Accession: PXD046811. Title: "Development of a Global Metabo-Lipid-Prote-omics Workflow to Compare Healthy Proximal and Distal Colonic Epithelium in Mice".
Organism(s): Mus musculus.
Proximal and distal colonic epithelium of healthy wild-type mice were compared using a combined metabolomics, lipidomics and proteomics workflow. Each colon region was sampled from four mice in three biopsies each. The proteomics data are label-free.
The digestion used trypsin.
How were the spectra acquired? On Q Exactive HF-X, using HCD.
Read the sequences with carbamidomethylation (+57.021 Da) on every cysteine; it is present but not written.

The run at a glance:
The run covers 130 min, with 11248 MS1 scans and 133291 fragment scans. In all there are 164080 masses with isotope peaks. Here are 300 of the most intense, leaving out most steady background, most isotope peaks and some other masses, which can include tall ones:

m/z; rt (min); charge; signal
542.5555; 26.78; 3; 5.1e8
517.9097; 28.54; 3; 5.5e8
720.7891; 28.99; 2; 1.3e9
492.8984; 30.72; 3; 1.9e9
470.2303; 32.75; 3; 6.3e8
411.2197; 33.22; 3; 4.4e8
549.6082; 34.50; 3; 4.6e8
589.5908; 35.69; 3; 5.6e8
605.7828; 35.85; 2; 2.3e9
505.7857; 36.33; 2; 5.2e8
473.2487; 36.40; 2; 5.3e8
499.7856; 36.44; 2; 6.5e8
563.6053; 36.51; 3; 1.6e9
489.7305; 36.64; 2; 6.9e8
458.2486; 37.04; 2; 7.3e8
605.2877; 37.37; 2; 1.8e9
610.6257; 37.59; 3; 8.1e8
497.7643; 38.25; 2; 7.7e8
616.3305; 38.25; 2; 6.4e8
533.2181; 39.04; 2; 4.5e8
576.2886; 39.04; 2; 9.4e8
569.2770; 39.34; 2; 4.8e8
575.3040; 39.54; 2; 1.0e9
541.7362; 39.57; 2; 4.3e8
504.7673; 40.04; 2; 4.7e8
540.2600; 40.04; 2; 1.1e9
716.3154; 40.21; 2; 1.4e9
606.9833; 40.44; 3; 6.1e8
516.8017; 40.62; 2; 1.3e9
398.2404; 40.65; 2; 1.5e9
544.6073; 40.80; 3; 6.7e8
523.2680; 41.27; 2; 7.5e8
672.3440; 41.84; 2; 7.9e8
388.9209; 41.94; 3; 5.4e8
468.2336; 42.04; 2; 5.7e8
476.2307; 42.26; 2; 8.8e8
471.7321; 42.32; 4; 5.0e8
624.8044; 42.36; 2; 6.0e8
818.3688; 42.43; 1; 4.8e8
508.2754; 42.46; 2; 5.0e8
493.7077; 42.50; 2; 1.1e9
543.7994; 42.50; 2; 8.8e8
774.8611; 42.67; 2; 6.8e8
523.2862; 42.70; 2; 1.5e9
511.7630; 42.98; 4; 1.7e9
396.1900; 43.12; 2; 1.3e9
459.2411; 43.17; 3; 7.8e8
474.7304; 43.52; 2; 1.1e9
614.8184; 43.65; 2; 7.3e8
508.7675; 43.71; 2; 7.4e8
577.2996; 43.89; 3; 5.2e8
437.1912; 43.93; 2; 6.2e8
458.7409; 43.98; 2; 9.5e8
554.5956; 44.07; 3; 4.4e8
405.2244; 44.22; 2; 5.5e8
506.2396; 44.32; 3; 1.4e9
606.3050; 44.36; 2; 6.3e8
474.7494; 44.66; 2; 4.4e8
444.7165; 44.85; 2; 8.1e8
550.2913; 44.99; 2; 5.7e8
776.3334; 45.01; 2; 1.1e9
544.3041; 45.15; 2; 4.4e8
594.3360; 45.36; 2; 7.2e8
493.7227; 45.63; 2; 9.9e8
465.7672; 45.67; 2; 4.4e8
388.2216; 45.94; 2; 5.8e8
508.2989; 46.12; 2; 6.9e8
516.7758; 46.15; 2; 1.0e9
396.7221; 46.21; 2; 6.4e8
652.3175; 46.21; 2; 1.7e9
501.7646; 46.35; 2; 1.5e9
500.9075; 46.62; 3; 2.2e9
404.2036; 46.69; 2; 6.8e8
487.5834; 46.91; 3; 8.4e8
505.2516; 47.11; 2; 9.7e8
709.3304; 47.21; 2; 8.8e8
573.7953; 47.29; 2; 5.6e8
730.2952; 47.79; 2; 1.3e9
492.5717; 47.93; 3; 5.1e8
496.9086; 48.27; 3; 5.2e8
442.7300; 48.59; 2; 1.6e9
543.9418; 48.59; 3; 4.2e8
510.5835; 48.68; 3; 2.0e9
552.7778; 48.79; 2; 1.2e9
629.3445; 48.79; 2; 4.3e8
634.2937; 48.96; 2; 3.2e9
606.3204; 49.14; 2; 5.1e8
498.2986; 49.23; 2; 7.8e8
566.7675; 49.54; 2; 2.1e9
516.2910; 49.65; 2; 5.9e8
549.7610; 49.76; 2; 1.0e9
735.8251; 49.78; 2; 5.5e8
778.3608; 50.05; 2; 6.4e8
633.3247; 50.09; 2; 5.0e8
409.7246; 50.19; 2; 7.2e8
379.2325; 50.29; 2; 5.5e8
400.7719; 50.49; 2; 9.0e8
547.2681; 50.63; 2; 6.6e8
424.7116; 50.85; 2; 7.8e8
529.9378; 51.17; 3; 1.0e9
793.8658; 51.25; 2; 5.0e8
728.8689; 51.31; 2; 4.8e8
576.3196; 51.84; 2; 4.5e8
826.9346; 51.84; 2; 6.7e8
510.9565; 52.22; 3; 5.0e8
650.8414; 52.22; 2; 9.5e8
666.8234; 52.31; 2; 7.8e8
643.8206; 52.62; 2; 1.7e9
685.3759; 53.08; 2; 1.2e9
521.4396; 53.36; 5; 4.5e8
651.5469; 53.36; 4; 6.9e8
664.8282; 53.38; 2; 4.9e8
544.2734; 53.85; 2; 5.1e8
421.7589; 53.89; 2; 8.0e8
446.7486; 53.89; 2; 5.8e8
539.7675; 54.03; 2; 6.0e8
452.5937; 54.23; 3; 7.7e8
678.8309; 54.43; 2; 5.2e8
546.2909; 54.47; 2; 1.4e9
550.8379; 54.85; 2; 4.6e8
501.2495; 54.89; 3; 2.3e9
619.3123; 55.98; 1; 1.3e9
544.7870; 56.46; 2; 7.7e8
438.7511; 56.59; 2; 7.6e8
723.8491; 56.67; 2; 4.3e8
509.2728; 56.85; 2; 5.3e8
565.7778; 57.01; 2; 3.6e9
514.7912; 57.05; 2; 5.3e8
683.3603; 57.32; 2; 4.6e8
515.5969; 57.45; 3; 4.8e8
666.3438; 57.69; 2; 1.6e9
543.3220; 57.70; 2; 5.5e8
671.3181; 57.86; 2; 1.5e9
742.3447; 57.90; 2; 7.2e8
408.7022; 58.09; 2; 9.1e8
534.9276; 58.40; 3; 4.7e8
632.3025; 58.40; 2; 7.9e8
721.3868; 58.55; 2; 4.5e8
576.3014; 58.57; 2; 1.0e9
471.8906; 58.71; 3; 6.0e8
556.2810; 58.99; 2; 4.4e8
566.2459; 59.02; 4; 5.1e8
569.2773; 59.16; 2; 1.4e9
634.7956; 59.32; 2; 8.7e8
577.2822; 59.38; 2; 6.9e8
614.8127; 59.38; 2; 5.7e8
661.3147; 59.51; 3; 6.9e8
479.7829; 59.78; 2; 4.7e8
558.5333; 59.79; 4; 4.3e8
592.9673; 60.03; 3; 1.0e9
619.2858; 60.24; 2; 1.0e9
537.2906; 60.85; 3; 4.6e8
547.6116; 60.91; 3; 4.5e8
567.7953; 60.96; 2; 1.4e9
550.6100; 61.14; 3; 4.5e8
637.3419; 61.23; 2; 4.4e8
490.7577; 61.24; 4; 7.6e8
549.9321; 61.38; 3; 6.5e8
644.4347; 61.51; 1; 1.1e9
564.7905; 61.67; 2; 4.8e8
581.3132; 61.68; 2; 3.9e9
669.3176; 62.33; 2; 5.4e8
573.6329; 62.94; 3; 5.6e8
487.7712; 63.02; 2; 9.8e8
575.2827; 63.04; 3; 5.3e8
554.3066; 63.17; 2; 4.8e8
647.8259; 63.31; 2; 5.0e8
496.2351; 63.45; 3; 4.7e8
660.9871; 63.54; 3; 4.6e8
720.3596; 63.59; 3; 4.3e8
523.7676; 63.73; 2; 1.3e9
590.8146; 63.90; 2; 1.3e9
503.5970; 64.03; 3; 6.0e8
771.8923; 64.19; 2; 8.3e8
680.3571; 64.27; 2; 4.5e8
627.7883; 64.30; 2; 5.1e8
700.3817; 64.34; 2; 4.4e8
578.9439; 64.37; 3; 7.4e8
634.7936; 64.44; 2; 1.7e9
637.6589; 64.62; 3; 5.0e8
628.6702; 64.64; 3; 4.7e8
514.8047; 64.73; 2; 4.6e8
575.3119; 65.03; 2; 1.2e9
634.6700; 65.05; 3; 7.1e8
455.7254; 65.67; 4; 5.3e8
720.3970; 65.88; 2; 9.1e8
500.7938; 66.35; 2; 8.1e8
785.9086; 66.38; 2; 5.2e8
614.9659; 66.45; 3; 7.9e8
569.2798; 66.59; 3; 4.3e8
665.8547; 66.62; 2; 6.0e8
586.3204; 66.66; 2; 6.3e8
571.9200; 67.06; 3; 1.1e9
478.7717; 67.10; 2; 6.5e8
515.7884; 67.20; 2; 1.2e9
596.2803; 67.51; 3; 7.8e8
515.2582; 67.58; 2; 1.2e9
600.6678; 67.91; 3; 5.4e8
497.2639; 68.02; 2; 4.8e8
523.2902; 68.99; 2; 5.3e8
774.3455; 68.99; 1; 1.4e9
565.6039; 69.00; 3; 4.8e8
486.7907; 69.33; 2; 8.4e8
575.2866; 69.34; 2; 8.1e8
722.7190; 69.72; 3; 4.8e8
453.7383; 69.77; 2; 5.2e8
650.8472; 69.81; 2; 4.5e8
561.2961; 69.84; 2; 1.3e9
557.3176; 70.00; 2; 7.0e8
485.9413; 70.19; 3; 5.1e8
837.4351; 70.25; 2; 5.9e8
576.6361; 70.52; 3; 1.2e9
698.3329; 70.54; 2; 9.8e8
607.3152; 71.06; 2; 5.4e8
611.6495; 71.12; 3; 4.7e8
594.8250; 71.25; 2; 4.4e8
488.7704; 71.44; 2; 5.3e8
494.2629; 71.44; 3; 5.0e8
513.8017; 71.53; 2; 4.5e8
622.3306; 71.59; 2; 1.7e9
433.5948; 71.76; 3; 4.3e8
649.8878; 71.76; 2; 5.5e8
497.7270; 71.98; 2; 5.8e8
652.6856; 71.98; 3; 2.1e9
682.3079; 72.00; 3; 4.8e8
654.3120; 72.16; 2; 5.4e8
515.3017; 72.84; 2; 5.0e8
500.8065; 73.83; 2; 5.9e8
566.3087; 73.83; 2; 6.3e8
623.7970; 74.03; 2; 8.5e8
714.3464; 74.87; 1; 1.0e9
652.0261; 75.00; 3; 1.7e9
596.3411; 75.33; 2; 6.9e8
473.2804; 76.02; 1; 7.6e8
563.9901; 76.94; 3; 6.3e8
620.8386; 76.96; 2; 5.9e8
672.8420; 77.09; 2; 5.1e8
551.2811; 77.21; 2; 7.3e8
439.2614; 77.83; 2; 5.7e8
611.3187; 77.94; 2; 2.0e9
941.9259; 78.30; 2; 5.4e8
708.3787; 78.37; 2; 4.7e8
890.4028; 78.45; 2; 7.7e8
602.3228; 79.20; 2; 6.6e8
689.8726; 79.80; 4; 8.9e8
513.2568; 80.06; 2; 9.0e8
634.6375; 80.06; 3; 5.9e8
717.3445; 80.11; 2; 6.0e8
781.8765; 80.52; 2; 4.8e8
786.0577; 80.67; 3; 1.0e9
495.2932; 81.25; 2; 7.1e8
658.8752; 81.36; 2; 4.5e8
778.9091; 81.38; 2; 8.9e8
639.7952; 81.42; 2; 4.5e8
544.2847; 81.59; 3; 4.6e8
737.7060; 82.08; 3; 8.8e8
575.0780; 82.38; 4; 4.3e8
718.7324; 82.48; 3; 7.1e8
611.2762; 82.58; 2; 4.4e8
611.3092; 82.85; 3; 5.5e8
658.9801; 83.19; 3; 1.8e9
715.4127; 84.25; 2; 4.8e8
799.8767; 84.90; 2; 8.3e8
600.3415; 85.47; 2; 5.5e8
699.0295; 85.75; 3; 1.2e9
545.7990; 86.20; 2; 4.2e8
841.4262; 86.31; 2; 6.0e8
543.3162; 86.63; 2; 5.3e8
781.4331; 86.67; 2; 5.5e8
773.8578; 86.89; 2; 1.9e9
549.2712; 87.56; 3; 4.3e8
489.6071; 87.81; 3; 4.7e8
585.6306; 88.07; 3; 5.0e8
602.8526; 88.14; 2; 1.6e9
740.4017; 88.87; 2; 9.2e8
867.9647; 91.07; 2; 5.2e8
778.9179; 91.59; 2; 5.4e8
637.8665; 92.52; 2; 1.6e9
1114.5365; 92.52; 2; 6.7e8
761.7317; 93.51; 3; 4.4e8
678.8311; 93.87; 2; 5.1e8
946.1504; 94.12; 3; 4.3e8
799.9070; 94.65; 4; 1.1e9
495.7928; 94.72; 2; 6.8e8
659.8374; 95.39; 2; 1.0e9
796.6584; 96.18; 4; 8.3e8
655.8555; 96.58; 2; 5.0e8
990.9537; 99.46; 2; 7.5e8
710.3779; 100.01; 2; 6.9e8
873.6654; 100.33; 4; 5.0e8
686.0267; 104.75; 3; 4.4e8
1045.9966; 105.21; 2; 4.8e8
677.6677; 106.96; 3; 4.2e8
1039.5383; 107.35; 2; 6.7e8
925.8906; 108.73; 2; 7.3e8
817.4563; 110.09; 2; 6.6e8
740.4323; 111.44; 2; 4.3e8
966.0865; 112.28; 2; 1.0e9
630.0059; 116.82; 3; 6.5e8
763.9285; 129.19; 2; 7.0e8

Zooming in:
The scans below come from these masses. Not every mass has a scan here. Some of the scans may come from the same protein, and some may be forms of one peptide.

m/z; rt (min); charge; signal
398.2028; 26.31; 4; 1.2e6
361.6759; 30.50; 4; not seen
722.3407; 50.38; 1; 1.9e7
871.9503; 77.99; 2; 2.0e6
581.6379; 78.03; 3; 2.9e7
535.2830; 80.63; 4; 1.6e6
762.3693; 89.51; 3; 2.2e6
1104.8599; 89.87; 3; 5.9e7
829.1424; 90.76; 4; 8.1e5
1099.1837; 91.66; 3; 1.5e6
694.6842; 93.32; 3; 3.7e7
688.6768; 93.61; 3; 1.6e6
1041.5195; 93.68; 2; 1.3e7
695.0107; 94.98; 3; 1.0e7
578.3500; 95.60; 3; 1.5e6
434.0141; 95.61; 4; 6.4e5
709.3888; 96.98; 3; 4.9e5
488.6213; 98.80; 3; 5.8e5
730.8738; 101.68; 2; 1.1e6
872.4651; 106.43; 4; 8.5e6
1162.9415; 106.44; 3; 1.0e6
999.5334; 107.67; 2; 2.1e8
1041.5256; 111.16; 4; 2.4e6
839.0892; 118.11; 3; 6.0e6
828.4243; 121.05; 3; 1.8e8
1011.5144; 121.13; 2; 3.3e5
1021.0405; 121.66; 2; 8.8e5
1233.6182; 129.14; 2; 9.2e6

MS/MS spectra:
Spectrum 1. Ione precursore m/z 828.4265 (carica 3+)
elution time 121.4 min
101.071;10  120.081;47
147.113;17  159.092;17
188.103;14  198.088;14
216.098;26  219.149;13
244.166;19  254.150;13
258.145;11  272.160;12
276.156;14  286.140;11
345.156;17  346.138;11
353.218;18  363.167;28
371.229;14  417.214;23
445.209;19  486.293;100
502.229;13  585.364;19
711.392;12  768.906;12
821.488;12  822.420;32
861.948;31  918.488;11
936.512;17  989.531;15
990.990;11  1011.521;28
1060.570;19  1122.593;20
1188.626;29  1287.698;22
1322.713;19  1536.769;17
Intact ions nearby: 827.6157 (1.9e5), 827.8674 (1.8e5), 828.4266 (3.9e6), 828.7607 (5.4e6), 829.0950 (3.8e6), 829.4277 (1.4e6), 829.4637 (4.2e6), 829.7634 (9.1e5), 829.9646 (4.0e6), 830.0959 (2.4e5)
Peak identities: {"y1": 147.113, "y2": 276.156, "y4": 486.293, "y5": 585.364, "y7": 821.488, "y8": 936.512, "y9": 1122.593, "y11": 1322.713, "y12^2+": 711.392, "y13^2+": 768.906, "y14^2+": 861.948, "y15^2+": 918.488, "y17^2+": 1011.521, "b2": 216.098, "b3": 363.167, "y2-H2O": 258.145, "y3-H2O": 371.229, "b2-H2O": 198.088, "b3-H2O": 345.156, "b3-NH3": 346.138, "b4-NH3": 445.209, "b5-NH3": 502.229, "a1": 101.071, "a2": 188.103, "parent-H2O^3+": 822.420, "internal-VGE": 286.140, "F immonium": 120.081, "W immonium": 159.092}
Proposed peptide: QSFVGEIWDVSLWDHVVPLEK
How sure: 0.99
Alternatives: n/a
Source protein: Pentraxin family member (Mptx1, A0A0R4J077)

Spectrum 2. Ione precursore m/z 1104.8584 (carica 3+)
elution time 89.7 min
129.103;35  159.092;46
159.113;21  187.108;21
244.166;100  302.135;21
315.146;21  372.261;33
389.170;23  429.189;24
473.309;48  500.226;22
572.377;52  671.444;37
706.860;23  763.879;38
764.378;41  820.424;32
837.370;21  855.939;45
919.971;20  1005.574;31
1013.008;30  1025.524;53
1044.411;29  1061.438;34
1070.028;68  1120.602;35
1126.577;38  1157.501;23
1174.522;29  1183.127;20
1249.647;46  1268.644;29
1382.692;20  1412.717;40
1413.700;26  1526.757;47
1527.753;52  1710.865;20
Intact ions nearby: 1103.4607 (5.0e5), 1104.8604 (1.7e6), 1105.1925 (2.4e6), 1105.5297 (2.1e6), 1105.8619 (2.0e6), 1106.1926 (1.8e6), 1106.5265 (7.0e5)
Peak identities: {"y2": 244.166, "y3": 372.261, "y4": 473.309, "y5": 572.377, "y6": 671.444, "y9": 1005.574, "y10": 1120.602, "y11": 1249.647, "y12": 1412.717, "y12^2+": 706.860, "y13": 1526.757, "y13^2+": 763.879, "y14^2+": 820.424, "y15": 1710.865, "y15^2+": 855.939, "y16^2+": 919.971, "y17^2+": 1013.008, "y18^2+": 1070.028, "y19^2+": 1126.577, "y20^2+": 1183.127, "y22^2+": 1268.644, "y24^2+": 1382.692, "b2": 187.108, "b3": 302.135, "b4": 389.170, "b10": 1061.438, "b11": 1174.522, "y1-H2O": 129.103, "b10-NH3": 1044.411, "b11-NH3": 1157.501, "a2": 159.113, "internal-WQ": 315.146, "internal-NWQ": 429.189, "internal-NWQA": 500.226, "W immonium": 159.092, "y13^2+ isotope": 764.378, "y13 isotope": 1527.753}
Proposed peptide: VSDSCNNGNLINWQALNYEDNGYVVTKPK
How sure: 0.99
Alternatives: n/a
Source protein: Pentraxin family member (Mptx1, A0A0R4J077)

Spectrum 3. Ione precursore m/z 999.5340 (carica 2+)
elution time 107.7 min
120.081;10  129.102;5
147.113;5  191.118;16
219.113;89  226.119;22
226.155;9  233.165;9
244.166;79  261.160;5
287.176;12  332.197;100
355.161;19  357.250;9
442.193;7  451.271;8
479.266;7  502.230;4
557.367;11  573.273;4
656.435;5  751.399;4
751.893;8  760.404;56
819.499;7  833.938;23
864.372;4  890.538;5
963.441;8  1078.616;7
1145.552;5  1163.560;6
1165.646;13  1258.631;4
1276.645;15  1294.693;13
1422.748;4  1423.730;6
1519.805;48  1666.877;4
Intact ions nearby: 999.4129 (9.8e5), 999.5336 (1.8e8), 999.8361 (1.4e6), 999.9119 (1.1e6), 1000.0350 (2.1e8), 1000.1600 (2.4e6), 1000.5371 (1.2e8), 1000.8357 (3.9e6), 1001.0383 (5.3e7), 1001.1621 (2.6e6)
Peak identities: {"y1": 147.113, "y2": 244.166, "y3": 357.250, "y5": 557.367, "y6": 656.435, "y7": 819.499, "y8": 890.538, "y10": 1078.616, "y11": 1165.646, "y12": 1294.693, "y13": 1422.748, "y14": 1519.805, "y14^2+": 760.404, "y15": 1666.877, "y15^2+": 833.938, "b2": 219.113, "b3": 332.197, "b4": 479.266, "y1-H2O": 129.102, "y2-H2O": 226.155, "y14-H2O^2+": 751.399, "y14-NH3^2+": 751.893, "a2": 191.118, "a4": 451.271, "internal-PQ": 226.119, "internal-FI-CO": 233.165, "internal-FI": 261.160, "internal-PQE": 355.161, "internal-PQES": 442.193, "internal-FPQE": 502.230, "F immonium": 120.081}
Proposed peptide: AFIFPQESSTAYVSLIPK
How sure: 0.99
Alternatives: n/a
Source protein: Pentraxin family member (Mptx1, A0A0R4J077)

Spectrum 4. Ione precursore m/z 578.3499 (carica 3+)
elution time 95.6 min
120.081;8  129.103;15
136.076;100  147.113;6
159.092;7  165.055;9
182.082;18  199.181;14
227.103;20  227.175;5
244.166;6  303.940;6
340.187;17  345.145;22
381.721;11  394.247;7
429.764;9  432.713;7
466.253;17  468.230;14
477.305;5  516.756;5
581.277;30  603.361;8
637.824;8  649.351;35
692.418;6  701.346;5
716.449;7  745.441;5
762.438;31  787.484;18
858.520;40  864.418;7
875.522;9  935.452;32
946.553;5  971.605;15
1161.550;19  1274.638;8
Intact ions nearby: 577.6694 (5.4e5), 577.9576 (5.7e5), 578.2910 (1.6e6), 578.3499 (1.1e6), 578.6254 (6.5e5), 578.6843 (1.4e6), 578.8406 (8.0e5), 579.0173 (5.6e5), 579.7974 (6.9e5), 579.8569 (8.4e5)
Peak identities: {"y1": 147.113, "y4": 477.305, "y6": 649.351, "y7": 762.438, "y7^2+": 381.721, "y8": 875.522, "y9": 946.553, "b5": 603.361, "b6": 716.449, "b7": 787.484, "b7^2+": 394.247, "b8": 858.520, "b8^2+": 429.764, "b9": 971.605, "y1-H2O": 129.103, "internal-LL-CO": 199.181, "internal-LL": 227.175, "Y immonium": 136.076}
Proposed peptide: LRYGLLAAILGDKTTK
How sure: 0.99
Alternatives: n/a
Source protein: NADH dehydrogenase [ubiquinone] 1 alpha subcomplex subunit 10, mitochondrial (Ndufa10, Q99LC3)

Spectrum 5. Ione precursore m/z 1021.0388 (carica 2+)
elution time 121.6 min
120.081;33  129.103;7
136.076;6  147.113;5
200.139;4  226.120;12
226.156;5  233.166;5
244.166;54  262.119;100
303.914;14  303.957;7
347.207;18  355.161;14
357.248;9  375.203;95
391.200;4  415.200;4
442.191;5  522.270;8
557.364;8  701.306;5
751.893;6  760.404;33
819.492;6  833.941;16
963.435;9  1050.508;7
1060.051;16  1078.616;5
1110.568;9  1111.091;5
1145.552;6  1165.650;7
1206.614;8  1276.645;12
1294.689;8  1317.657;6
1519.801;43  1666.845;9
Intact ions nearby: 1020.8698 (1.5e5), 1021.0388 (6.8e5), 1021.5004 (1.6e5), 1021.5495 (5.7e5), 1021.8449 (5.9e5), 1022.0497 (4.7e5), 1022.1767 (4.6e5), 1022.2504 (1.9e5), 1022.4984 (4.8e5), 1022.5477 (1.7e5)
Against scan 3, this peptide measures about 43.01 Da heavier. The peaks in common include scan 3's y5, y7, y10, y11, y12, y14, y14^2+ and y15^2+. Moved by the same mass: scan 3's b2 to 262.119, b3 to 375.203, b4 to 522.270.
Peak identities: {"y1": 147.113, "y2": 244.166, "y3": 357.248, "y5": 557.364, "y7": 819.492, "y10": 1078.616, "y11": 1165.650, "y12": 1294.689, "y14": 1519.801, "y14^2+": 760.404, "y15^2+": 833.941, "b2": 262.119, "b3": 375.203, "b4": 522.270, "y1-H2O": 129.103, "y2-H2O": 226.156, "y14-NH3^2+": 751.893, "a3": 347.207, "internal-PQ": 226.120, "internal-PQE": 355.161, "internal-PQES": 442.191, "F immonium": 120.081, "Y immonium": 136.076}
Proposed peptide: (+43.01)-AFIFPQESSTAYVSLIPK
How sure: 0.85
Alternatives: n/a
Source protein: Pentraxin family member (Mptx1, A0A0R4J077)

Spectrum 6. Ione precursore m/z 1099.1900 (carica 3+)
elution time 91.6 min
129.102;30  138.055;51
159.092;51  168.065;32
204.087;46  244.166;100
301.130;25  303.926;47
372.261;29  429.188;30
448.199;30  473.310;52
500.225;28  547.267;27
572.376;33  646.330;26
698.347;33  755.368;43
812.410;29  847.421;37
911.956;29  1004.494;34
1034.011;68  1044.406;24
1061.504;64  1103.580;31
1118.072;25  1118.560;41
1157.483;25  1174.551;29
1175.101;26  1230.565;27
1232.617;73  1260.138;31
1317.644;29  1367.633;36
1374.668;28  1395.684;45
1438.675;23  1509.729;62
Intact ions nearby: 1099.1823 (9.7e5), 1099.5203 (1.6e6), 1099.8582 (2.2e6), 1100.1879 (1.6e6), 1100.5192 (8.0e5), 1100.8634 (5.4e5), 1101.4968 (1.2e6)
Peak identities: {"y2": 244.166, "y3": 372.261, "y4": 473.310, "y5": 572.376, "y10": 1103.580, "y11": 1232.617, "y12": 1395.684, "y12^2+": 698.347, "y13": 1509.729, "y13^2+": 755.368, "y15^2+": 847.421, "y17^2+": 1004.494, "y19^2+": 1118.072, "y22^2+": 1260.138, "y1-H2O": 129.102, "b10-NH3": 1044.406, "b11-NH3": 1157.483, "internal-NW": 301.130, "internal-NWQ": 429.188, "internal-NWQA": 500.225, "W immonium": 159.092}
Proposed peptide: VSDSCNNGNLINWQALNYEDN(-17.03)GYVVTKPK
How sure: 0.35
Alternatives: n/a
Source protein: Pentraxin family member (Mptx1, A0A0R4J077), if the peptide is right

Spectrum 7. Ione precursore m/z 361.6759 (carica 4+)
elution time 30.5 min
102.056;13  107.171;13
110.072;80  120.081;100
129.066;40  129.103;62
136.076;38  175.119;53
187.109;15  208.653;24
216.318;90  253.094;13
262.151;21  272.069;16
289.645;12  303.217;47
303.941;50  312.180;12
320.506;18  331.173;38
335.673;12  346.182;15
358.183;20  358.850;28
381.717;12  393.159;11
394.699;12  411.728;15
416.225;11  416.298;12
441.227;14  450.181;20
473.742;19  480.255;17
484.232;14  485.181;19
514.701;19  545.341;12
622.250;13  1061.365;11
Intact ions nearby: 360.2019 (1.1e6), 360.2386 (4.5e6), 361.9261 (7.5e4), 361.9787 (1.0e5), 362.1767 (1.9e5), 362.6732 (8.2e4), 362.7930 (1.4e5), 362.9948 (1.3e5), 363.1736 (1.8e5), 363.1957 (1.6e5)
Peak identities: {"y1": 175.119, "y2": 303.217, "y3": 416.298, "y3^2+": 208.653, "y4": 545.341, "y6^2+": 411.728, "y7^2+": 480.255, "y7^3+": 320.506, "b4": 485.181, "b5": 622.250, "b6^2+": 393.159, "b7^2+": 450.181, "b8^2+": 514.701, "b2-NH3": 272.069, "E immonium": 102.056, "H immonium": 110.072, "Y immonium": 136.076}
Proposed peptide: QCVD(-18.01)HYNEIKR
How sure: 0.85
Alternatives: n/a
Source protein: NADH dehydrogenase [ubiquinone] 1 alpha subcomplex subunit 10, mitochondrial (Ndufa10, Q99LC3)

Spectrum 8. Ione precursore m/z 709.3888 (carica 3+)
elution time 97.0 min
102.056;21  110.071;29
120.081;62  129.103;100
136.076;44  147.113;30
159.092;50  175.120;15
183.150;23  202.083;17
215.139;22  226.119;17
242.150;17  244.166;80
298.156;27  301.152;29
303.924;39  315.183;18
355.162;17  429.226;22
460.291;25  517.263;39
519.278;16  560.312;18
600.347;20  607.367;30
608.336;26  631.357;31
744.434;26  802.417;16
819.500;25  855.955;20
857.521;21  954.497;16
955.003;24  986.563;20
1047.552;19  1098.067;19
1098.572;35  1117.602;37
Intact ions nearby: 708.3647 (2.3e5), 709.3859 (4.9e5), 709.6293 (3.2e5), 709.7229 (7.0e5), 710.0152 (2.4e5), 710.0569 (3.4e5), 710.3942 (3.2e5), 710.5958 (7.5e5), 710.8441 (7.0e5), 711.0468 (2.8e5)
Relative to scan 3, this peptide measures about 128.09 Da heavier. The peaks in common include that scan's y1, y2 and y7. Shifted by that mass: scan 3's b3 to 460.291 (b4 here), b4 to 607.367 (b5 here).
Peak identities: {"y1": 147.113, "y2": 244.166, "y7": 819.500, "b4": 460.291, "b5": 607.367, "y1-H2O": 129.103, "y17-H2O^2+": 955.003, "internal-PQE": 355.162, "E immonium": 102.056, "F immonium": 120.081, "Y immonium": 136.076}
Proposed peptide: KAFIFPQESSTAYVSLIPK
How sure: 0.80
Alternatives: n/a
Source protein: Pentraxin family member (Mptx1, A0A0R4J077), if the peptide is right

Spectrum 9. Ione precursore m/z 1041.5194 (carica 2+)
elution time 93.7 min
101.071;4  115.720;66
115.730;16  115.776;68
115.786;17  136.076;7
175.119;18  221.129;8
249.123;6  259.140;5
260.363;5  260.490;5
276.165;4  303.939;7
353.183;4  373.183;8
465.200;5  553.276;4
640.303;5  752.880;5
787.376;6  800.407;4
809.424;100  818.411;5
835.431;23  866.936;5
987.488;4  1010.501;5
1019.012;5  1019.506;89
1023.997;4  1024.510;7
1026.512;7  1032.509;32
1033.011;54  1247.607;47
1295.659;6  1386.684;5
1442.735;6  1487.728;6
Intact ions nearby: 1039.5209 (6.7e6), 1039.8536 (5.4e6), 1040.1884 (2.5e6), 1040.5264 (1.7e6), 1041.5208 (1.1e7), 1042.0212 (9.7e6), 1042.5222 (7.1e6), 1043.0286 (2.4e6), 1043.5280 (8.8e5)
Peak identities: {"y1": 175.119, "y2": 276.165, "y4": 553.276, "y5": 640.303, "y6": 787.376, "y8": 987.488, "y10": 1247.607, "y12^2+": 752.880, "y13^2+": 809.424, "y14^2+": 866.936, "b2": 249.123, "b4": 465.200, "b7": 835.431, "b11": 1295.659, "b12": 1442.735, "y2-NH3": 259.140, "y3-NH3": 373.183, "y11-NH3": 1386.684, "y12-NH3": 1487.728, "b7-NH3": 818.411, "a2": 221.129, "parent-H2O^2+": 1032.509, "parent-NH3^2+": 1033.011, "Y immonium": 136.076}
Proposed peptide: TFTDLTRPYSIFSYNTR
How sure: 0.99
Alternatives: n/a
Source protein: Pentraxin family member (Mptx1, A0A0R4J077)

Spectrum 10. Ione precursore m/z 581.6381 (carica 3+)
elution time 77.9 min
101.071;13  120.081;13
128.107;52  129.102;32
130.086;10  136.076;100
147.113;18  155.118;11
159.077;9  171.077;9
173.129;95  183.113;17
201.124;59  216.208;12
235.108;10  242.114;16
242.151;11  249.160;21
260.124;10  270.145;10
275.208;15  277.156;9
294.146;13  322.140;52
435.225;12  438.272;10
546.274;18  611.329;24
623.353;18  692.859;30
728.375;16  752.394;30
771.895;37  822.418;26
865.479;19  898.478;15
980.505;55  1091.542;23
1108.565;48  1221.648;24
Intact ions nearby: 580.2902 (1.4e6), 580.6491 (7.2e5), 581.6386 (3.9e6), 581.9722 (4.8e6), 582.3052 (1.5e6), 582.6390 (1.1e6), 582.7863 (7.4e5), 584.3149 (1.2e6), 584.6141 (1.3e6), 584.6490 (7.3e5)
Peak identities: {"y1": 147.113, "y2": 275.208, "y3": 438.272, "y5": 623.353, "y6": 752.394, "y7": 865.479, "y8": 980.505, "y9": 1108.565, "y10": 1221.648, "y10^2+": 611.329, "y11^2+": 692.859, "y12^2+": 728.375, "y13^2+": 771.895, "y14^2+": 822.418, "b2": 201.124, "y1-H2O": 129.102, "y1-NH3": 130.086, "y9-NH3": 1091.542, "y9-NH3^2+": 546.274, "b2-H2O": 183.113, "b3-H2O": 270.145, "a2": 173.129, "internal-SA": 159.077, "internal-AY": 235.108, "internal-TSA-H2O": 242.114, "internal-LQ": 242.151, "internal-YL-CO": 249.160, "internal-TSA": 260.124, "internal-YL": 277.156, "internal-SAY": 322.140, "internal-SAYL": 435.225, "Q immonium": 101.071, "Y immonium": 136.076}
Proposed peptide: VTSAYLQDIENAYKK
How sure: 0.99
Alternatives: n/a
Source protein: NADH dehydrogenase [ubiquinone] 1 alpha subcomplex subunit 10, mitochondrial (Ndufa10, Q99LC3)

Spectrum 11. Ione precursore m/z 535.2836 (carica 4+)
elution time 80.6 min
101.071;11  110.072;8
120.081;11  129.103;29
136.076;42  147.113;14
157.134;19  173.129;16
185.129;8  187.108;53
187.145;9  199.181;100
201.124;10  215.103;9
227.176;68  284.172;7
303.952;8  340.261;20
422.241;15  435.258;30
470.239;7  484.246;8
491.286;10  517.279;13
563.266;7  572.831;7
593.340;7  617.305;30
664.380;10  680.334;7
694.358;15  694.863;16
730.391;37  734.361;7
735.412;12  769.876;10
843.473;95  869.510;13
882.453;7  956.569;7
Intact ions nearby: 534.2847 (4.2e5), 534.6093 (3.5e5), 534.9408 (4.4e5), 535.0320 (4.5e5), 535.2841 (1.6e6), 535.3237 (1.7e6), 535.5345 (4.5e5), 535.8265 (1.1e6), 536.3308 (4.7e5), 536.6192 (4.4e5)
Peak identities: {"y1": 147.113, "y9^2+": 572.831, "b5": 517.279, "b6": 680.334, "y1-H2O": 129.103, "Y immonium": 136.076}
Proposed peptide: KYAPGYNAEVGDKWIWLK
How sure: 0.60
Alternatives: n/a
Source protein: NADH dehydrogenase [ubiquinone] 1 alpha subcomplex subunit 10, mitochondrial (Ndufa10, Q99LC3), if the peptide is right

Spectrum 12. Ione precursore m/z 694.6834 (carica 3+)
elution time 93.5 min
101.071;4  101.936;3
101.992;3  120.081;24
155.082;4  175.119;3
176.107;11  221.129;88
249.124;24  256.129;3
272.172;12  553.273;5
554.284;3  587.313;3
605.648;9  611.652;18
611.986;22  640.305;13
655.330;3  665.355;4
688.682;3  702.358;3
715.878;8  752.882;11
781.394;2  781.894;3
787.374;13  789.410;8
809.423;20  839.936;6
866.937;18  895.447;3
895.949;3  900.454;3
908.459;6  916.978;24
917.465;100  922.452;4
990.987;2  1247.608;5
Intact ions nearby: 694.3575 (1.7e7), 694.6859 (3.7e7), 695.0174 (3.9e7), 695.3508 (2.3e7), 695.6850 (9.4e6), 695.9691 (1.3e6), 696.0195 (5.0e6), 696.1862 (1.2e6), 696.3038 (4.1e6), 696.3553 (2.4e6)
The same neutral mass as scan 9, in a different charge state and at about the same time. The peaks in common include scan 9's y1, y4, y5, y6, y10, y12^2+, y13^2+ and y14^2+.
Peak identities: {"y1": 175.119, "y4": 553.273, "y5": 640.305, "y6": 787.374, "y7": 900.454, "y10": 1247.608, "y11^2+": 702.358, "y12^2+": 752.882, "y13^2+": 809.423, "y14^2+": 866.937, "y15^2+": 917.465, "y16^2+": 990.987, "b2": 249.124, "y15-H2O^2+": 908.459, "a2": 221.129, "parent-H2O^3+": 688.682, "F immonium": 120.081}
Proposed peptide: TFTDLTRPYSIFSYNTR
How sure: 0.99
Alternatives: n/a
Source protein: Pentraxin family member (Mptx1, A0A0R4J077)

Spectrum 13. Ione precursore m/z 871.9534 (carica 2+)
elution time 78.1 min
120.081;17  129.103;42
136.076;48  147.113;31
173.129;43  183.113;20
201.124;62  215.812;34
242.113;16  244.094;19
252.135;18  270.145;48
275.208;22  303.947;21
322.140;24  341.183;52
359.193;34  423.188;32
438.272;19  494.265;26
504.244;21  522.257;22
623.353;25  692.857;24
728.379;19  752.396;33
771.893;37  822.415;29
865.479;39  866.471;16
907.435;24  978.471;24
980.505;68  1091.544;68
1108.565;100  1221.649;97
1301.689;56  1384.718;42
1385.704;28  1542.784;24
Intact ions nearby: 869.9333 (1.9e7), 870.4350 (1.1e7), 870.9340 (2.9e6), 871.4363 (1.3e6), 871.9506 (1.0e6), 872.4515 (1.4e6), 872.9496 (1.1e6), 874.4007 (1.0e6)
The same neutral mass as scan 10, at another charge and at about the same time. The peaks in common include that scan's y7, y8, y9, y10, y11^2+, y12^2+, y13^2+ and y14^2+.
Peak identities: {"y1": 147.113, "y2": 275.208, "y3": 438.272, "y5": 623.353, "y6": 752.396, "y7": 865.479, "y8": 980.505, "y9": 1108.565, "y10": 1221.649, "y11": 1384.718, "y11^2+": 692.857, "y12^2+": 728.379, "y13": 1542.784, "y13^2+": 771.893, "y14^2+": 822.415, "b2": 201.124, "b4": 359.193, "b5": 522.257, "y1-H2O": 129.103, "y9-NH3": 1091.544, "b2-H2O": 183.113, "b3-H2O": 270.145, "b4-H2O": 341.183, "b5-H2O": 504.244, "a2": 173.129, "a5": 494.265, "internal-QD": 244.094, "internal-SAY": 322.140, "internal-TSAY": 423.188, "Y immonium": 136.076}
Proposed peptide: VTSAYLQDIENAYKK
How sure: 0.99
Alternatives: n/a
Source protein: NADH dehydrogenase [ubiquinone] 1 alpha subcomplex subunit 10, mitochondrial (Ndufa10, Q99LC3)

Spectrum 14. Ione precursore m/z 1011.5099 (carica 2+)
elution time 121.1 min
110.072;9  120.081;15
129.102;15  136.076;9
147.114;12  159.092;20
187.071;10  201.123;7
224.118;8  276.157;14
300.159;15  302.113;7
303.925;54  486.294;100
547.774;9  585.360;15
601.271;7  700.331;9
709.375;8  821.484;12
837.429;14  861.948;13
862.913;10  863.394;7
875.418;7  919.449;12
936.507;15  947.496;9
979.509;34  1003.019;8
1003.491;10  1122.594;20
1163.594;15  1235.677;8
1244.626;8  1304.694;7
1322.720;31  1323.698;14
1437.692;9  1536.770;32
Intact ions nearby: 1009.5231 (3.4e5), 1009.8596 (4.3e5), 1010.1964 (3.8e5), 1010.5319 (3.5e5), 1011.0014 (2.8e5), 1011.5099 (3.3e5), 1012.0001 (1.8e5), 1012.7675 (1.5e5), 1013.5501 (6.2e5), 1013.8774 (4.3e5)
Relative to scan 1, this peptide measures about 461.25 Da lighter. The peaks in common include scan 1's y2, y4, y5, y7, y8, y9, y11 and y14^2+.
Peak identities: {"y1": 147.114, "y2": 276.157, "y4": 486.294, "y5": 585.360, "y7": 821.484, "y8": 936.507, "y9": 1122.594, "y10": 1235.677, "y11": 1322.720, "y14^2+": 861.948, "b2": 187.071, "b3": 300.159, "b5": 601.271, "b6": 700.331, "b12": 1437.692, "b13": 1536.770, "y1-H2O": 129.102, "y11-H2O": 1304.694, "parent-NH3^2+": 1003.019, "internal-SL": 201.123, "internal-WD": 302.113, "H immonium": 110.072, "W immonium": 159.092}
Proposed peptide: GEIWDVSLWDHVVPLEK
How sure: 0.90
Alternatives: n/a
Source protein: Pentraxin family member (Mptx1, A0A0R4J077)

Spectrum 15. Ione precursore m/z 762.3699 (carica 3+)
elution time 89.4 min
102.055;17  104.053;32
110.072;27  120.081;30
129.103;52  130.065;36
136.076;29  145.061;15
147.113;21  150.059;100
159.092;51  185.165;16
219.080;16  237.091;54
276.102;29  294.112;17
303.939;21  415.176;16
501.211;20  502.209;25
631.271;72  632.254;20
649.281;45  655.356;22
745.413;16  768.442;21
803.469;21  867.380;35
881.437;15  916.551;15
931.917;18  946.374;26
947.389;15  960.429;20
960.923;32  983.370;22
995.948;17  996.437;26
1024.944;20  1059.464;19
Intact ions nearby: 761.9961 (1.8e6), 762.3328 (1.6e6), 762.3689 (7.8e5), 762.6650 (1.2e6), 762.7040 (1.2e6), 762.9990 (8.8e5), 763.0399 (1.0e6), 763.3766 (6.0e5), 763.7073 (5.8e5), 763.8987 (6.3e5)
Peak identities: {"y1": 147.113, "y8": 881.437, "b6": 655.356, "b7": 768.442, "y1-H2O": 129.103, "E immonium": 102.055, "M immonium": 104.053, "F immonium": 120.081}
Proposed peptide: RGEAQLLMNDFESAKGDFEK
How sure: 0.60
Alternatives: AHEACGPMEIDSALNTVQTLK, probability 0.10
Source protein: Peptidyl-prolyl cis-trans isomerase FKBP5 (Fkbp5, Q64378), if the peptide is right

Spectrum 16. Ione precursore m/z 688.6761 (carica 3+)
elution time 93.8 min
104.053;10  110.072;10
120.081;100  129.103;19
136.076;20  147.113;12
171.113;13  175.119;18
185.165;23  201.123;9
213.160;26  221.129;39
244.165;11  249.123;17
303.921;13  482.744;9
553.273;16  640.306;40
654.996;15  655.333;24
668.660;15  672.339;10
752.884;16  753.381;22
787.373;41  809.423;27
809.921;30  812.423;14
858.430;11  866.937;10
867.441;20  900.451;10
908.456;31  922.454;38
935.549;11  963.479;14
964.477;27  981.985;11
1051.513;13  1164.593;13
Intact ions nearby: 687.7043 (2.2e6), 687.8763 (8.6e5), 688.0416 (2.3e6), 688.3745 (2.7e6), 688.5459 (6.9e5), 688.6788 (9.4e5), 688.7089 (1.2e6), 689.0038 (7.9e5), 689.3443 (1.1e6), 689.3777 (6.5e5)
Compared with scan 9, this peptide measures about 18.02 Da lighter. Recurring here: scan 9's b2, y1, y4, y5, y6, y12^2+, y13^2+ and y14^2+.
Peak identities: {"y1": 175.119, "y4": 553.273, "y5": 640.306, "y6": 787.373, "y7": 900.451, "y12^2+": 752.884, "y13^2+": 809.423, "y14^2+": 866.937, "y15^2+": 908.456, "y16^2+": 981.985, "y16^3+": 654.996, "b2": 249.123, "y14-NH3^2+": 858.430, "a2": 221.129, "internal-SI": 201.123, "F immonium": 120.081, "Y immonium": 136.076, "y16^3+ isotope": 655.333, "y12^2+ isotope": 753.381, "y13^2+ isotope": 809.921, "y14^2+ isotope": 867.441}
Proposed peptide: TFT(-18.01)DLTRPYSIFSYNTR
How sure: 0.85
Alternatives: n/a
Source protein: Pentraxin family member (Mptx1, A0A0R4J077)

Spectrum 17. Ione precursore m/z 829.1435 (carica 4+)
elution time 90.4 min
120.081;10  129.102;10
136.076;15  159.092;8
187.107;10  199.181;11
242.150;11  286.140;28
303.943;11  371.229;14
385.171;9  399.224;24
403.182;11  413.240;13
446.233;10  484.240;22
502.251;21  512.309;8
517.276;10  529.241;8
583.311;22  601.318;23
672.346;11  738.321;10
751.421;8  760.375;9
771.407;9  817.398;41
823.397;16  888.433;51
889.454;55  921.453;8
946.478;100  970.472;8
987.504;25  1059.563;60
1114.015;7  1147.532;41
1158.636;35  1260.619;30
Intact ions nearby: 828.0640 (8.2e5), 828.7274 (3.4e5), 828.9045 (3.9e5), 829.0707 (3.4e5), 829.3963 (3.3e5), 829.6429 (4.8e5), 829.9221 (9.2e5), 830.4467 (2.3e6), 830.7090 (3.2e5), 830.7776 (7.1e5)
Peak identities: none made
Proposed peptide: unknown

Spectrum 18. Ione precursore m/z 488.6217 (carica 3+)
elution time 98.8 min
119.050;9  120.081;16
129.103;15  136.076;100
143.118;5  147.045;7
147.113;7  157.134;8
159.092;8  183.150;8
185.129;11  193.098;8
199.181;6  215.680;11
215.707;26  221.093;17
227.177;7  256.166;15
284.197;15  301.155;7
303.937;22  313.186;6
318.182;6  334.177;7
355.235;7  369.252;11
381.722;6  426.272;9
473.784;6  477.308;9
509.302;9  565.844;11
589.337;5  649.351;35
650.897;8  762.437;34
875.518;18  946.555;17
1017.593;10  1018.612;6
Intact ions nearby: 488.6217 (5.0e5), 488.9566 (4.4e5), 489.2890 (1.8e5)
Against scan 4, the neutral mass is about 269.18 Da lighter. Recurring here: that scan's y1, y4, y6, y7, y7^2+, y8 and y9. Shifted by that mass: scan 4's b5 to 334.177 (b3 here), b8 to 589.337 (b6 here).
Peak identities: {"y1": 147.113, "y4": 477.308, "y6": 649.351, "y7": 762.437, "y7^2+": 381.722, "y8": 875.518, "y9": 946.555, "y9^2+": 473.784, "y10": 1017.593, "y10^2+": 509.302, "y11^2+": 565.844, "y13^2+": 650.897, "b2": 221.093, "b3": 334.177, "b6": 589.337, "y1-H2O": 129.103, "a2": 193.098, "internal-LA-CO": 157.134, "internal-LA": 185.129, "internal-LL-CO": 199.181, "internal-LL": 227.177, "internal-LAA": 256.166, "internal-GLL": 284.197, "internal-GLLA": 355.235, "internal-LLAA": 369.252, "Y immonium": 136.076}
Proposed peptide: YGLLAAILGDKTTK
How sure: 0.99
Alternatives: n/a
Source protein: NADH dehydrogenase [ubiquinone] 1 alpha subcomplex subunit 10, mitochondrial (Ndufa10, Q99LC3)

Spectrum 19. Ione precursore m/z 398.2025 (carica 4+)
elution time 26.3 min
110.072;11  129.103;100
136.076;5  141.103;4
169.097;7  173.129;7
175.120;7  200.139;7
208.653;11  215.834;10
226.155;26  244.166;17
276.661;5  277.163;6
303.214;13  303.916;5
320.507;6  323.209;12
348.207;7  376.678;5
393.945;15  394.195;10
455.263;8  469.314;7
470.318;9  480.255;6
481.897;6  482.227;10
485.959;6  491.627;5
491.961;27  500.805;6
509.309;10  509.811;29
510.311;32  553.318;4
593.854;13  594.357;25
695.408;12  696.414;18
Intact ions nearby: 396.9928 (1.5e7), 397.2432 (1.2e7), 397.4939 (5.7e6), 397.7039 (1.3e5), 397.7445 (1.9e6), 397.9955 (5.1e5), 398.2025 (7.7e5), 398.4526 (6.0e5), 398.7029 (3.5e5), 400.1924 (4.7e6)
Against scan 7, the neutral mass is about 146.11 Da heavier. Recurring here: scan 7's y1, y2, y3^2+, y7^2+ and y7^3+.
Peak identities: {"y1": 175.120, "y2": 303.214, "y3^2+": 208.653, "y7^2+": 480.255, "y7^3+": 320.507, "y3-NH3^2+": 200.139, "parent-NH3^4+": 393.945, "H immonium": 110.072, "Y immonium": 136.076, "parent-NH3^4+ isotope": 394.195}
Proposed peptide: KQCVDHYNEIKR
How sure: 0.90
Alternatives: n/a
Source protein: NADH dehydrogenase [ubiquinone] 1 alpha subcomplex subunit 10, mitochondrial (Ndufa10, Q99LC3)

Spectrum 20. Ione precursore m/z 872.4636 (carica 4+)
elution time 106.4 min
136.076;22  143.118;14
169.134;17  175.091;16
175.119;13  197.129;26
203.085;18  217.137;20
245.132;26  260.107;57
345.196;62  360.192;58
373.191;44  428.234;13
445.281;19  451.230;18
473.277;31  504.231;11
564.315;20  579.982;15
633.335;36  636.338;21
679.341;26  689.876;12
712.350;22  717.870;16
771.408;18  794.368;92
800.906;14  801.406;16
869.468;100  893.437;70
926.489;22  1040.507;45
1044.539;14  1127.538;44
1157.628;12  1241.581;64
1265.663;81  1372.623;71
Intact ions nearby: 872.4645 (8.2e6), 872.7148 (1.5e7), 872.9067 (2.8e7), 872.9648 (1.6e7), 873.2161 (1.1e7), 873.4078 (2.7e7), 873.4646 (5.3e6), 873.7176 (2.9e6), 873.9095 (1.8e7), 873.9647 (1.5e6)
Peak identities: {"y1": 175.119, "y7": 712.350, "y9": 926.489, "y12": 1265.663, "y12^2+": 633.335, "y13^2+": 689.876, "y14^2+": 771.408, "y16^2+": 869.468, "y16^3+": 579.982, "b2": 245.132, "b9": 1044.539, "b10": 1157.628, "b11^2+": 636.338, "b12^2+": 717.870, "a2": 217.137, "internal-PVY": 360.192, "internal-IPVY": 473.277, "Y immonium": 136.076}
Proposed peptide: MLVQDKTEVLNYTTIPVYLPEITIGAHQGSR
How sure: 0.90
Alternatives: n/a
Source protein: NADH dehydrogenase [ubiquinone] 1 alpha subcomplex subunit 10, mitochondrial (Ndufa10, Q99LC3)

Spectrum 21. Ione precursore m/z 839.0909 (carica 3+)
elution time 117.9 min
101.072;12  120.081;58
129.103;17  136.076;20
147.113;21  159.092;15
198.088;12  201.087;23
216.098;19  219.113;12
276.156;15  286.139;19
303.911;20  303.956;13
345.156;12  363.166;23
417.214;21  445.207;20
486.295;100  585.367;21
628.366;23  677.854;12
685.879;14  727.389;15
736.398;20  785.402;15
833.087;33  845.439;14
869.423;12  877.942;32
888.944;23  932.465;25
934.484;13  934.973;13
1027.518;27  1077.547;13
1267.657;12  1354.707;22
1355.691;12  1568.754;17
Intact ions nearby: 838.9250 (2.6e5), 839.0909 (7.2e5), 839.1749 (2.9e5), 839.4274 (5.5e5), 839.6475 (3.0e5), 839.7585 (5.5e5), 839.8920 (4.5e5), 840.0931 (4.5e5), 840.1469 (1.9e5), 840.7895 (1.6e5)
Relative to scan 1, this peptide measures about 31.99 Da heavier. Recurring here: scan 1's b2, b3, y1, y2, y4 and y5. Shifted by that mass, divided by the ion's charge: that scan's y11 to 1354.707, y12^2+ to 727.389, y14^2+ to 877.942, y15^2+ to 934.484, y17^2+ to 1027.518.
Peak identities: {"y1": 147.113, "y2": 276.156, "y4": 486.295, "y5": 585.367, "y11": 1354.707, "y11^2+": 677.854, "y12^2+": 727.389, "y14^2+": 877.942, "y15^2+": 934.484, "y17^2+": 1027.518, "b2": 216.098, "b3": 363.166, "y1-H2O": 129.103, "y14-NH3^2+": 869.423, "b2-H2O": 198.088, "b3-H2O": 345.156, "b4-NH3": 445.207, "a1": 101.072, "parent-H2O^3+": 833.087, "internal-VGE": 286.139, "F immonium": 120.081, "W immonium": 159.092}
Proposed peptide: QSFVGEIWDVSLW(+31.99)DHVVPLEK
How sure: 0.80
Alternatives: n/a
Source protein: Pentraxin family member (Mptx1, A0A0R4J077), if the peptide is right

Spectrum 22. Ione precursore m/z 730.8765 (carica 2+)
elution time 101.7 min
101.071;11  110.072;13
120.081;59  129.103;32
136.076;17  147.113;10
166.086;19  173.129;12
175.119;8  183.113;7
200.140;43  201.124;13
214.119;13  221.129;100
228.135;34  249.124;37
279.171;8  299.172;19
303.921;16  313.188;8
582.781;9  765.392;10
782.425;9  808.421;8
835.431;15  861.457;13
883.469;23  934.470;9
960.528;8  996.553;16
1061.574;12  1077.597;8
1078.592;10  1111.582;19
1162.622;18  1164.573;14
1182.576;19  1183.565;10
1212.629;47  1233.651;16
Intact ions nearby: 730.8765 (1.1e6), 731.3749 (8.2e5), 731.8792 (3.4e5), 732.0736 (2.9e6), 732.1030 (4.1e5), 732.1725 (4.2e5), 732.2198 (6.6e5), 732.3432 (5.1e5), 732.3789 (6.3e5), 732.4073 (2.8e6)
Compared with scan 9, this peptide measures about 621.29 Da lighter. Recurring here: scan 9's b2 and b7. Moved by the same mass: scan 9's y6 to 166.086 (y1 here).
Peak identities: {"y1": 166.086, "y2": 279.171, "y6": 782.425, "y7": 883.469, "y8": 996.553, "y9": 1111.582, "y10": 1212.629, "b2": 249.124, "b7": 835.431, "b10": 1182.576, "y6-NH3": 765.392, "b10-H2O": 1164.573, "a2": 221.129, "internal-SI-CO": 173.129, "internal-SI-H2O": 183.113, "internal-SI": 201.124, "F immonium": 120.081, "Y immonium": 136.076}
Proposed peptide: TFTDLTRPYSIF
How sure: 0.99
Alternatives: n/a
Source protein: Pentraxin family member (Mptx1, A0A0R4J077)

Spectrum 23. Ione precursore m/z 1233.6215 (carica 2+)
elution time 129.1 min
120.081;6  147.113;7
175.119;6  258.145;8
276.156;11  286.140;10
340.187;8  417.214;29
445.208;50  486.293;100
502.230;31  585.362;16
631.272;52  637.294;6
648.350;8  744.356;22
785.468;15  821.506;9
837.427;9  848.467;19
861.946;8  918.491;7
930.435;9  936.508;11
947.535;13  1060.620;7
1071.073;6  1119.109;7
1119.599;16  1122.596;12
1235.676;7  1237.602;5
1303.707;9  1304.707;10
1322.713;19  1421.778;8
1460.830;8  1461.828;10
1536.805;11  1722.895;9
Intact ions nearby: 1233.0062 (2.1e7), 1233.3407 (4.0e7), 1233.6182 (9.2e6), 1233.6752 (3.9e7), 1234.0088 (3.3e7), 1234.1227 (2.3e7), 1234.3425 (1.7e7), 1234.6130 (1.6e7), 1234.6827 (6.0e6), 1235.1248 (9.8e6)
Compared with scan 1, this peptide measures about 17.03 Da lighter. Shared peaks include scan 1's y2, y4, y5, y8, y9, y11, y14^2+ and y15^2+.
Peak identities: {"y1": 147.113, "y2": 276.156, "y4": 486.293, "y5": 585.362, "y8": 936.508, "y9": 1122.596, "y10": 1235.676, "y11": 1322.713, "y12": 1421.778, "y13": 1536.805, "y14": 1722.895, "y14^2+": 861.946, "y15^2+": 918.491, "b4": 445.208, "b5": 502.230, "b6": 631.272, "b7": 744.356, "b8": 930.435, "y2-H2O": 258.145, "y11-H2O": 1304.707, "a4": 417.214, "internal-VGE": 286.140, "internal-PLE": 340.187, "F immonium": 120.081}
Proposed peptide: (-17.03)-QSFVGEIWDVSLWDHVVPLEK
How sure: 0.99
Alternatives: n/a
Source protein: Pentraxin family member (Mptx1, A0A0R4J077)
Likely also present: ITVNTFPPQVHLLPPPSEELALNELVSLTCLVR (3+), giving y1 175.119, y5 648.350, y7 848.467, y8 947.535, y9 1060.620, y11 1303.707, b13 1460.830

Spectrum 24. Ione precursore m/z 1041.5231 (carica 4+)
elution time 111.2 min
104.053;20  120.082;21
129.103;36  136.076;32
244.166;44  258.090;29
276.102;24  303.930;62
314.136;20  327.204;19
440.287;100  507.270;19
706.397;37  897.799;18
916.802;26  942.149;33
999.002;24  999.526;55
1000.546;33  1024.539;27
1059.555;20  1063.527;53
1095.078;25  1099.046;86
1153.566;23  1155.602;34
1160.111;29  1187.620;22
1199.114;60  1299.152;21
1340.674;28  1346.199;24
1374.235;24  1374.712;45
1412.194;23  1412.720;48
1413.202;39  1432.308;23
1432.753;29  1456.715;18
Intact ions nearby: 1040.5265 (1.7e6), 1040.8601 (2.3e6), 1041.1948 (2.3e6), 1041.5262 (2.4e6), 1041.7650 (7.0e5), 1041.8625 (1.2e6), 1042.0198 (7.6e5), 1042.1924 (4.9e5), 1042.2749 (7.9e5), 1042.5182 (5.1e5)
Peak identities: {"y2": 244.166, "y17^2+": 999.002, "y18^2+": 1063.527, "y19^2+": 1099.046, "y20^2+": 1155.602, "y21^2+": 1199.114, "y23^2+": 1299.152, "y25^2+": 1412.194, "b6": 706.397, "b12": 1340.674, "y1-H2O": 129.103, "internal-SPE": 314.136, "M immonium": 104.053, "F immonium": 120.082, "Y immonium": 136.076}
Proposed peptide: YKGIPFPVGMYSPESLSLAENTSNVRDDDIFIVTYPK
How sure: 0.90
Alternatives: n/a
Source protein: Sulfotransferase 2B1 (Sult2b1, O35400)

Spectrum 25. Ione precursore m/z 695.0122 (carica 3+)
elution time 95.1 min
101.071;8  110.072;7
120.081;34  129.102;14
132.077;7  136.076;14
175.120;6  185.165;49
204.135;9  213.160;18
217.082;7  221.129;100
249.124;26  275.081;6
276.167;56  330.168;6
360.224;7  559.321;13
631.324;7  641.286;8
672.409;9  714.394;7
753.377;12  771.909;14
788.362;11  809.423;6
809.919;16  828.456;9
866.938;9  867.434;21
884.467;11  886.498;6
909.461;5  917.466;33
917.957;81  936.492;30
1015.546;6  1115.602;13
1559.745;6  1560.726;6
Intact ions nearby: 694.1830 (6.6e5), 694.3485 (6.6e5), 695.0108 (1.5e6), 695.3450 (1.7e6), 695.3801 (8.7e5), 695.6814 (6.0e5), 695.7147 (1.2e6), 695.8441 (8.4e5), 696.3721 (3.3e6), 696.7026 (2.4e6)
Relative to scan 12, the neutral mass is about 0.99 Da heavier. Shared peaks include scan 12's b2 and y1. Shifted by that mass, divided by the ion's charge: scan 12's y5 to 641.286, y6 to 788.362, y12^2+ to 753.377, y13^2+ to 809.919, y14^2+ to 867.434.
Peak identities: {"y1": 175.120, "y2": 276.167, "y5": 641.286, "y6": 788.362, "y12^2+": 753.377, "y13^2+": 809.919, "y14^2+": 867.434, "y15^2+": 917.957, "b2": 249.124, "a2": 221.129, "internal-TD": 217.082, "internal-TDL": 330.168, "F immonium": 120.081, "Y immonium": 136.076}
Proposed peptide: TFTDLTRPYSIFSYN(+0.98)TR
How sure: 0.98
Alternatives: n/a
Source protein: Pentraxin family member (Mptx1, A0A0R4J077)

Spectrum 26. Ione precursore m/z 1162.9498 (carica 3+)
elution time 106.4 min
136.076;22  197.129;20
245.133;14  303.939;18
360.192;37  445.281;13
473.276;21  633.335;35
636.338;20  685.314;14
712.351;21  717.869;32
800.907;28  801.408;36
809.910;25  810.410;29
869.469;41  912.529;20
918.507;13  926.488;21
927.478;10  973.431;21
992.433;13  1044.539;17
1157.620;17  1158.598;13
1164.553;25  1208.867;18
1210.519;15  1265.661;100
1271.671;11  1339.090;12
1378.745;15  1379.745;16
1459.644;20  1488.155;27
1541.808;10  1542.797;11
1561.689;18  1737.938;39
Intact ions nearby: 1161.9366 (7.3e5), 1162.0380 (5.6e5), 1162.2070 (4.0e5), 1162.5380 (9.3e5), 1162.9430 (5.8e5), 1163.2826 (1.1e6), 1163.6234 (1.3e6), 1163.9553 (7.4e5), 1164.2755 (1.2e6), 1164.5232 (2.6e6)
Same neutral mass as scan 20, at another charge and at about the same time. Shared peaks include scan 20's b10, b11^2+, b12^2+, y7, y9, y12, y12^2+ and y16^2+.
Peak identities: {"y7": 712.351, "y9": 926.488, "y12": 1265.661, "y12^2+": 633.335, "y13": 1378.745, "y14": 1541.808, "y16": 1737.938, "y16^2+": 869.469, "b2": 245.133, "b9": 1044.539, "b10": 1157.620, "b11": 1271.671, "b11^2+": 636.338, "b12^2+": 717.869, "b14-H2O^2+": 809.910, "b14-NH3^2+": 810.410, "b24-NH3^2+": 1379.745, "internal-PV": 197.129, "internal-PVY": 360.192, "internal-IPVY": 473.276, "Y immonium": 136.076}
Proposed peptide: MLVQDKTEVLNYTTIPVYLPEITIGAHQGSR
How sure: 0.90
Alternatives: n/a
Source protein: NADH dehydrogenase [ubiquinone] 1 alpha subcomplex subunit 10, mitochondrial (Ndufa10, Q99LC3)

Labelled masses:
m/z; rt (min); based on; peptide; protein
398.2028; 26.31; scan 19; KQCVDHYNEIKR; Ndufa10
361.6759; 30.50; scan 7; QCVD(-18.01)HYNEIKR; Ndufa10
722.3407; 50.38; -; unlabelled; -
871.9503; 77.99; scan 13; VTSAYLQDIENAYKK; Ndufa10
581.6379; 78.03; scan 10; VTSAYLQDIENAYKK; Ndufa10
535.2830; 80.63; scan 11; KYAPGYNAEVGDKWIWLK (uncertain); Ndufa10, if the peptide is right
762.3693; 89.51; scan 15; RGEAQLLMNDFESAKGDFEK (uncertain); Fkbp5, if the peptide is right
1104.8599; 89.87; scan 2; VSDSCNNGNLINWQALNYEDNGYVVTKPK; Mptx1
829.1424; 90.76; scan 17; unlabelled; -
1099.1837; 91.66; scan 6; VSDSCNNGNLINWQALNYEDN(-17.03)GYVVTKPK (only a guess); Mptx1, if the peptide is right
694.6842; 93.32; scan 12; TFTDLTRPYSIFSYNTR; Mptx1
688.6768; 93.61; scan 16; TFT(-18.01)DLTRPYSIFSYNTR; Mptx1
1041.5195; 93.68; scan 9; TFTDLTRPYSIFSYNTR; Mptx1
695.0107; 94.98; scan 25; TFTDLTRPYSIFSYN(+0.98)TR; Mptx1
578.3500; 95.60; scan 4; LRYGLLAAILGDKTTK; Ndufa10
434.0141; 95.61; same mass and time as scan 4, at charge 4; LRYGLLAAILGDKTTK; Ndufa10
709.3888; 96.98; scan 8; KAFIFPQESSTAYVSLIPK (uncertain); Mptx1, if the peptide is right
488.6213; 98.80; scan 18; YGLLAAILGDKTTK; Ndufa10
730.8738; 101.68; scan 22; TFTDLTRPYSIF; Mptx1
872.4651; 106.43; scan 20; MLVQDKTEVLNYTTIPVYLPEITIGAHQGSR; Ndufa10
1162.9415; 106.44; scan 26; MLVQDKTEVLNYTTIPVYLPEITIGAHQGSR; Ndufa10
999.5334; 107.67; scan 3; AFIFPQESSTAYVSLIPK; Mptx1
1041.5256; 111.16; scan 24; YKGIPFPVGMYSPESLSLAENTSNVRDDDIFIVTYPK; Sult2b1
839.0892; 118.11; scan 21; QSFVGEIWDVSLW(+31.99)DHVVPLEK (uncertain); Mptx1, if the peptide is right
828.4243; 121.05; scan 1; QSFVGEIWDVSLWDHVVPLEK; Mptx1
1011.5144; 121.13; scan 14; GEIWDVSLWDHVVPLEK; Mptx1
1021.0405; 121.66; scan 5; (+43.01)-AFIFPQESSTAYVSLIPK; Mptx1
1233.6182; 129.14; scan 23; (-17.03)-QSFVGEIWDVSLWDHVVPLEK; Mptx1

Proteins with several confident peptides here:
- Scans 1, 2, 3, 5, 9, 12, 14, 16, 22, 23 and 25: 6 peptides of Pentraxin family member (Mptx1, A0A0R4J077). These scans cover residues 27-44, 58-74 and 167-216 of its 219 residues. Scans 6, 8 and 21 may belong here too.
- Scans 4, 7, 10, 13, 18, 19, 20 and 26: 6 peptides of NADH dehydrogenase [ubiquinone] 1 alpha subcomplex subunit 10, mitochondrial (Ndufa10, Q99LC3). These scans cover residues 36-51, 181-192, 229-243 and 296-326 of its 355 residues. Scan 11 may belong here too.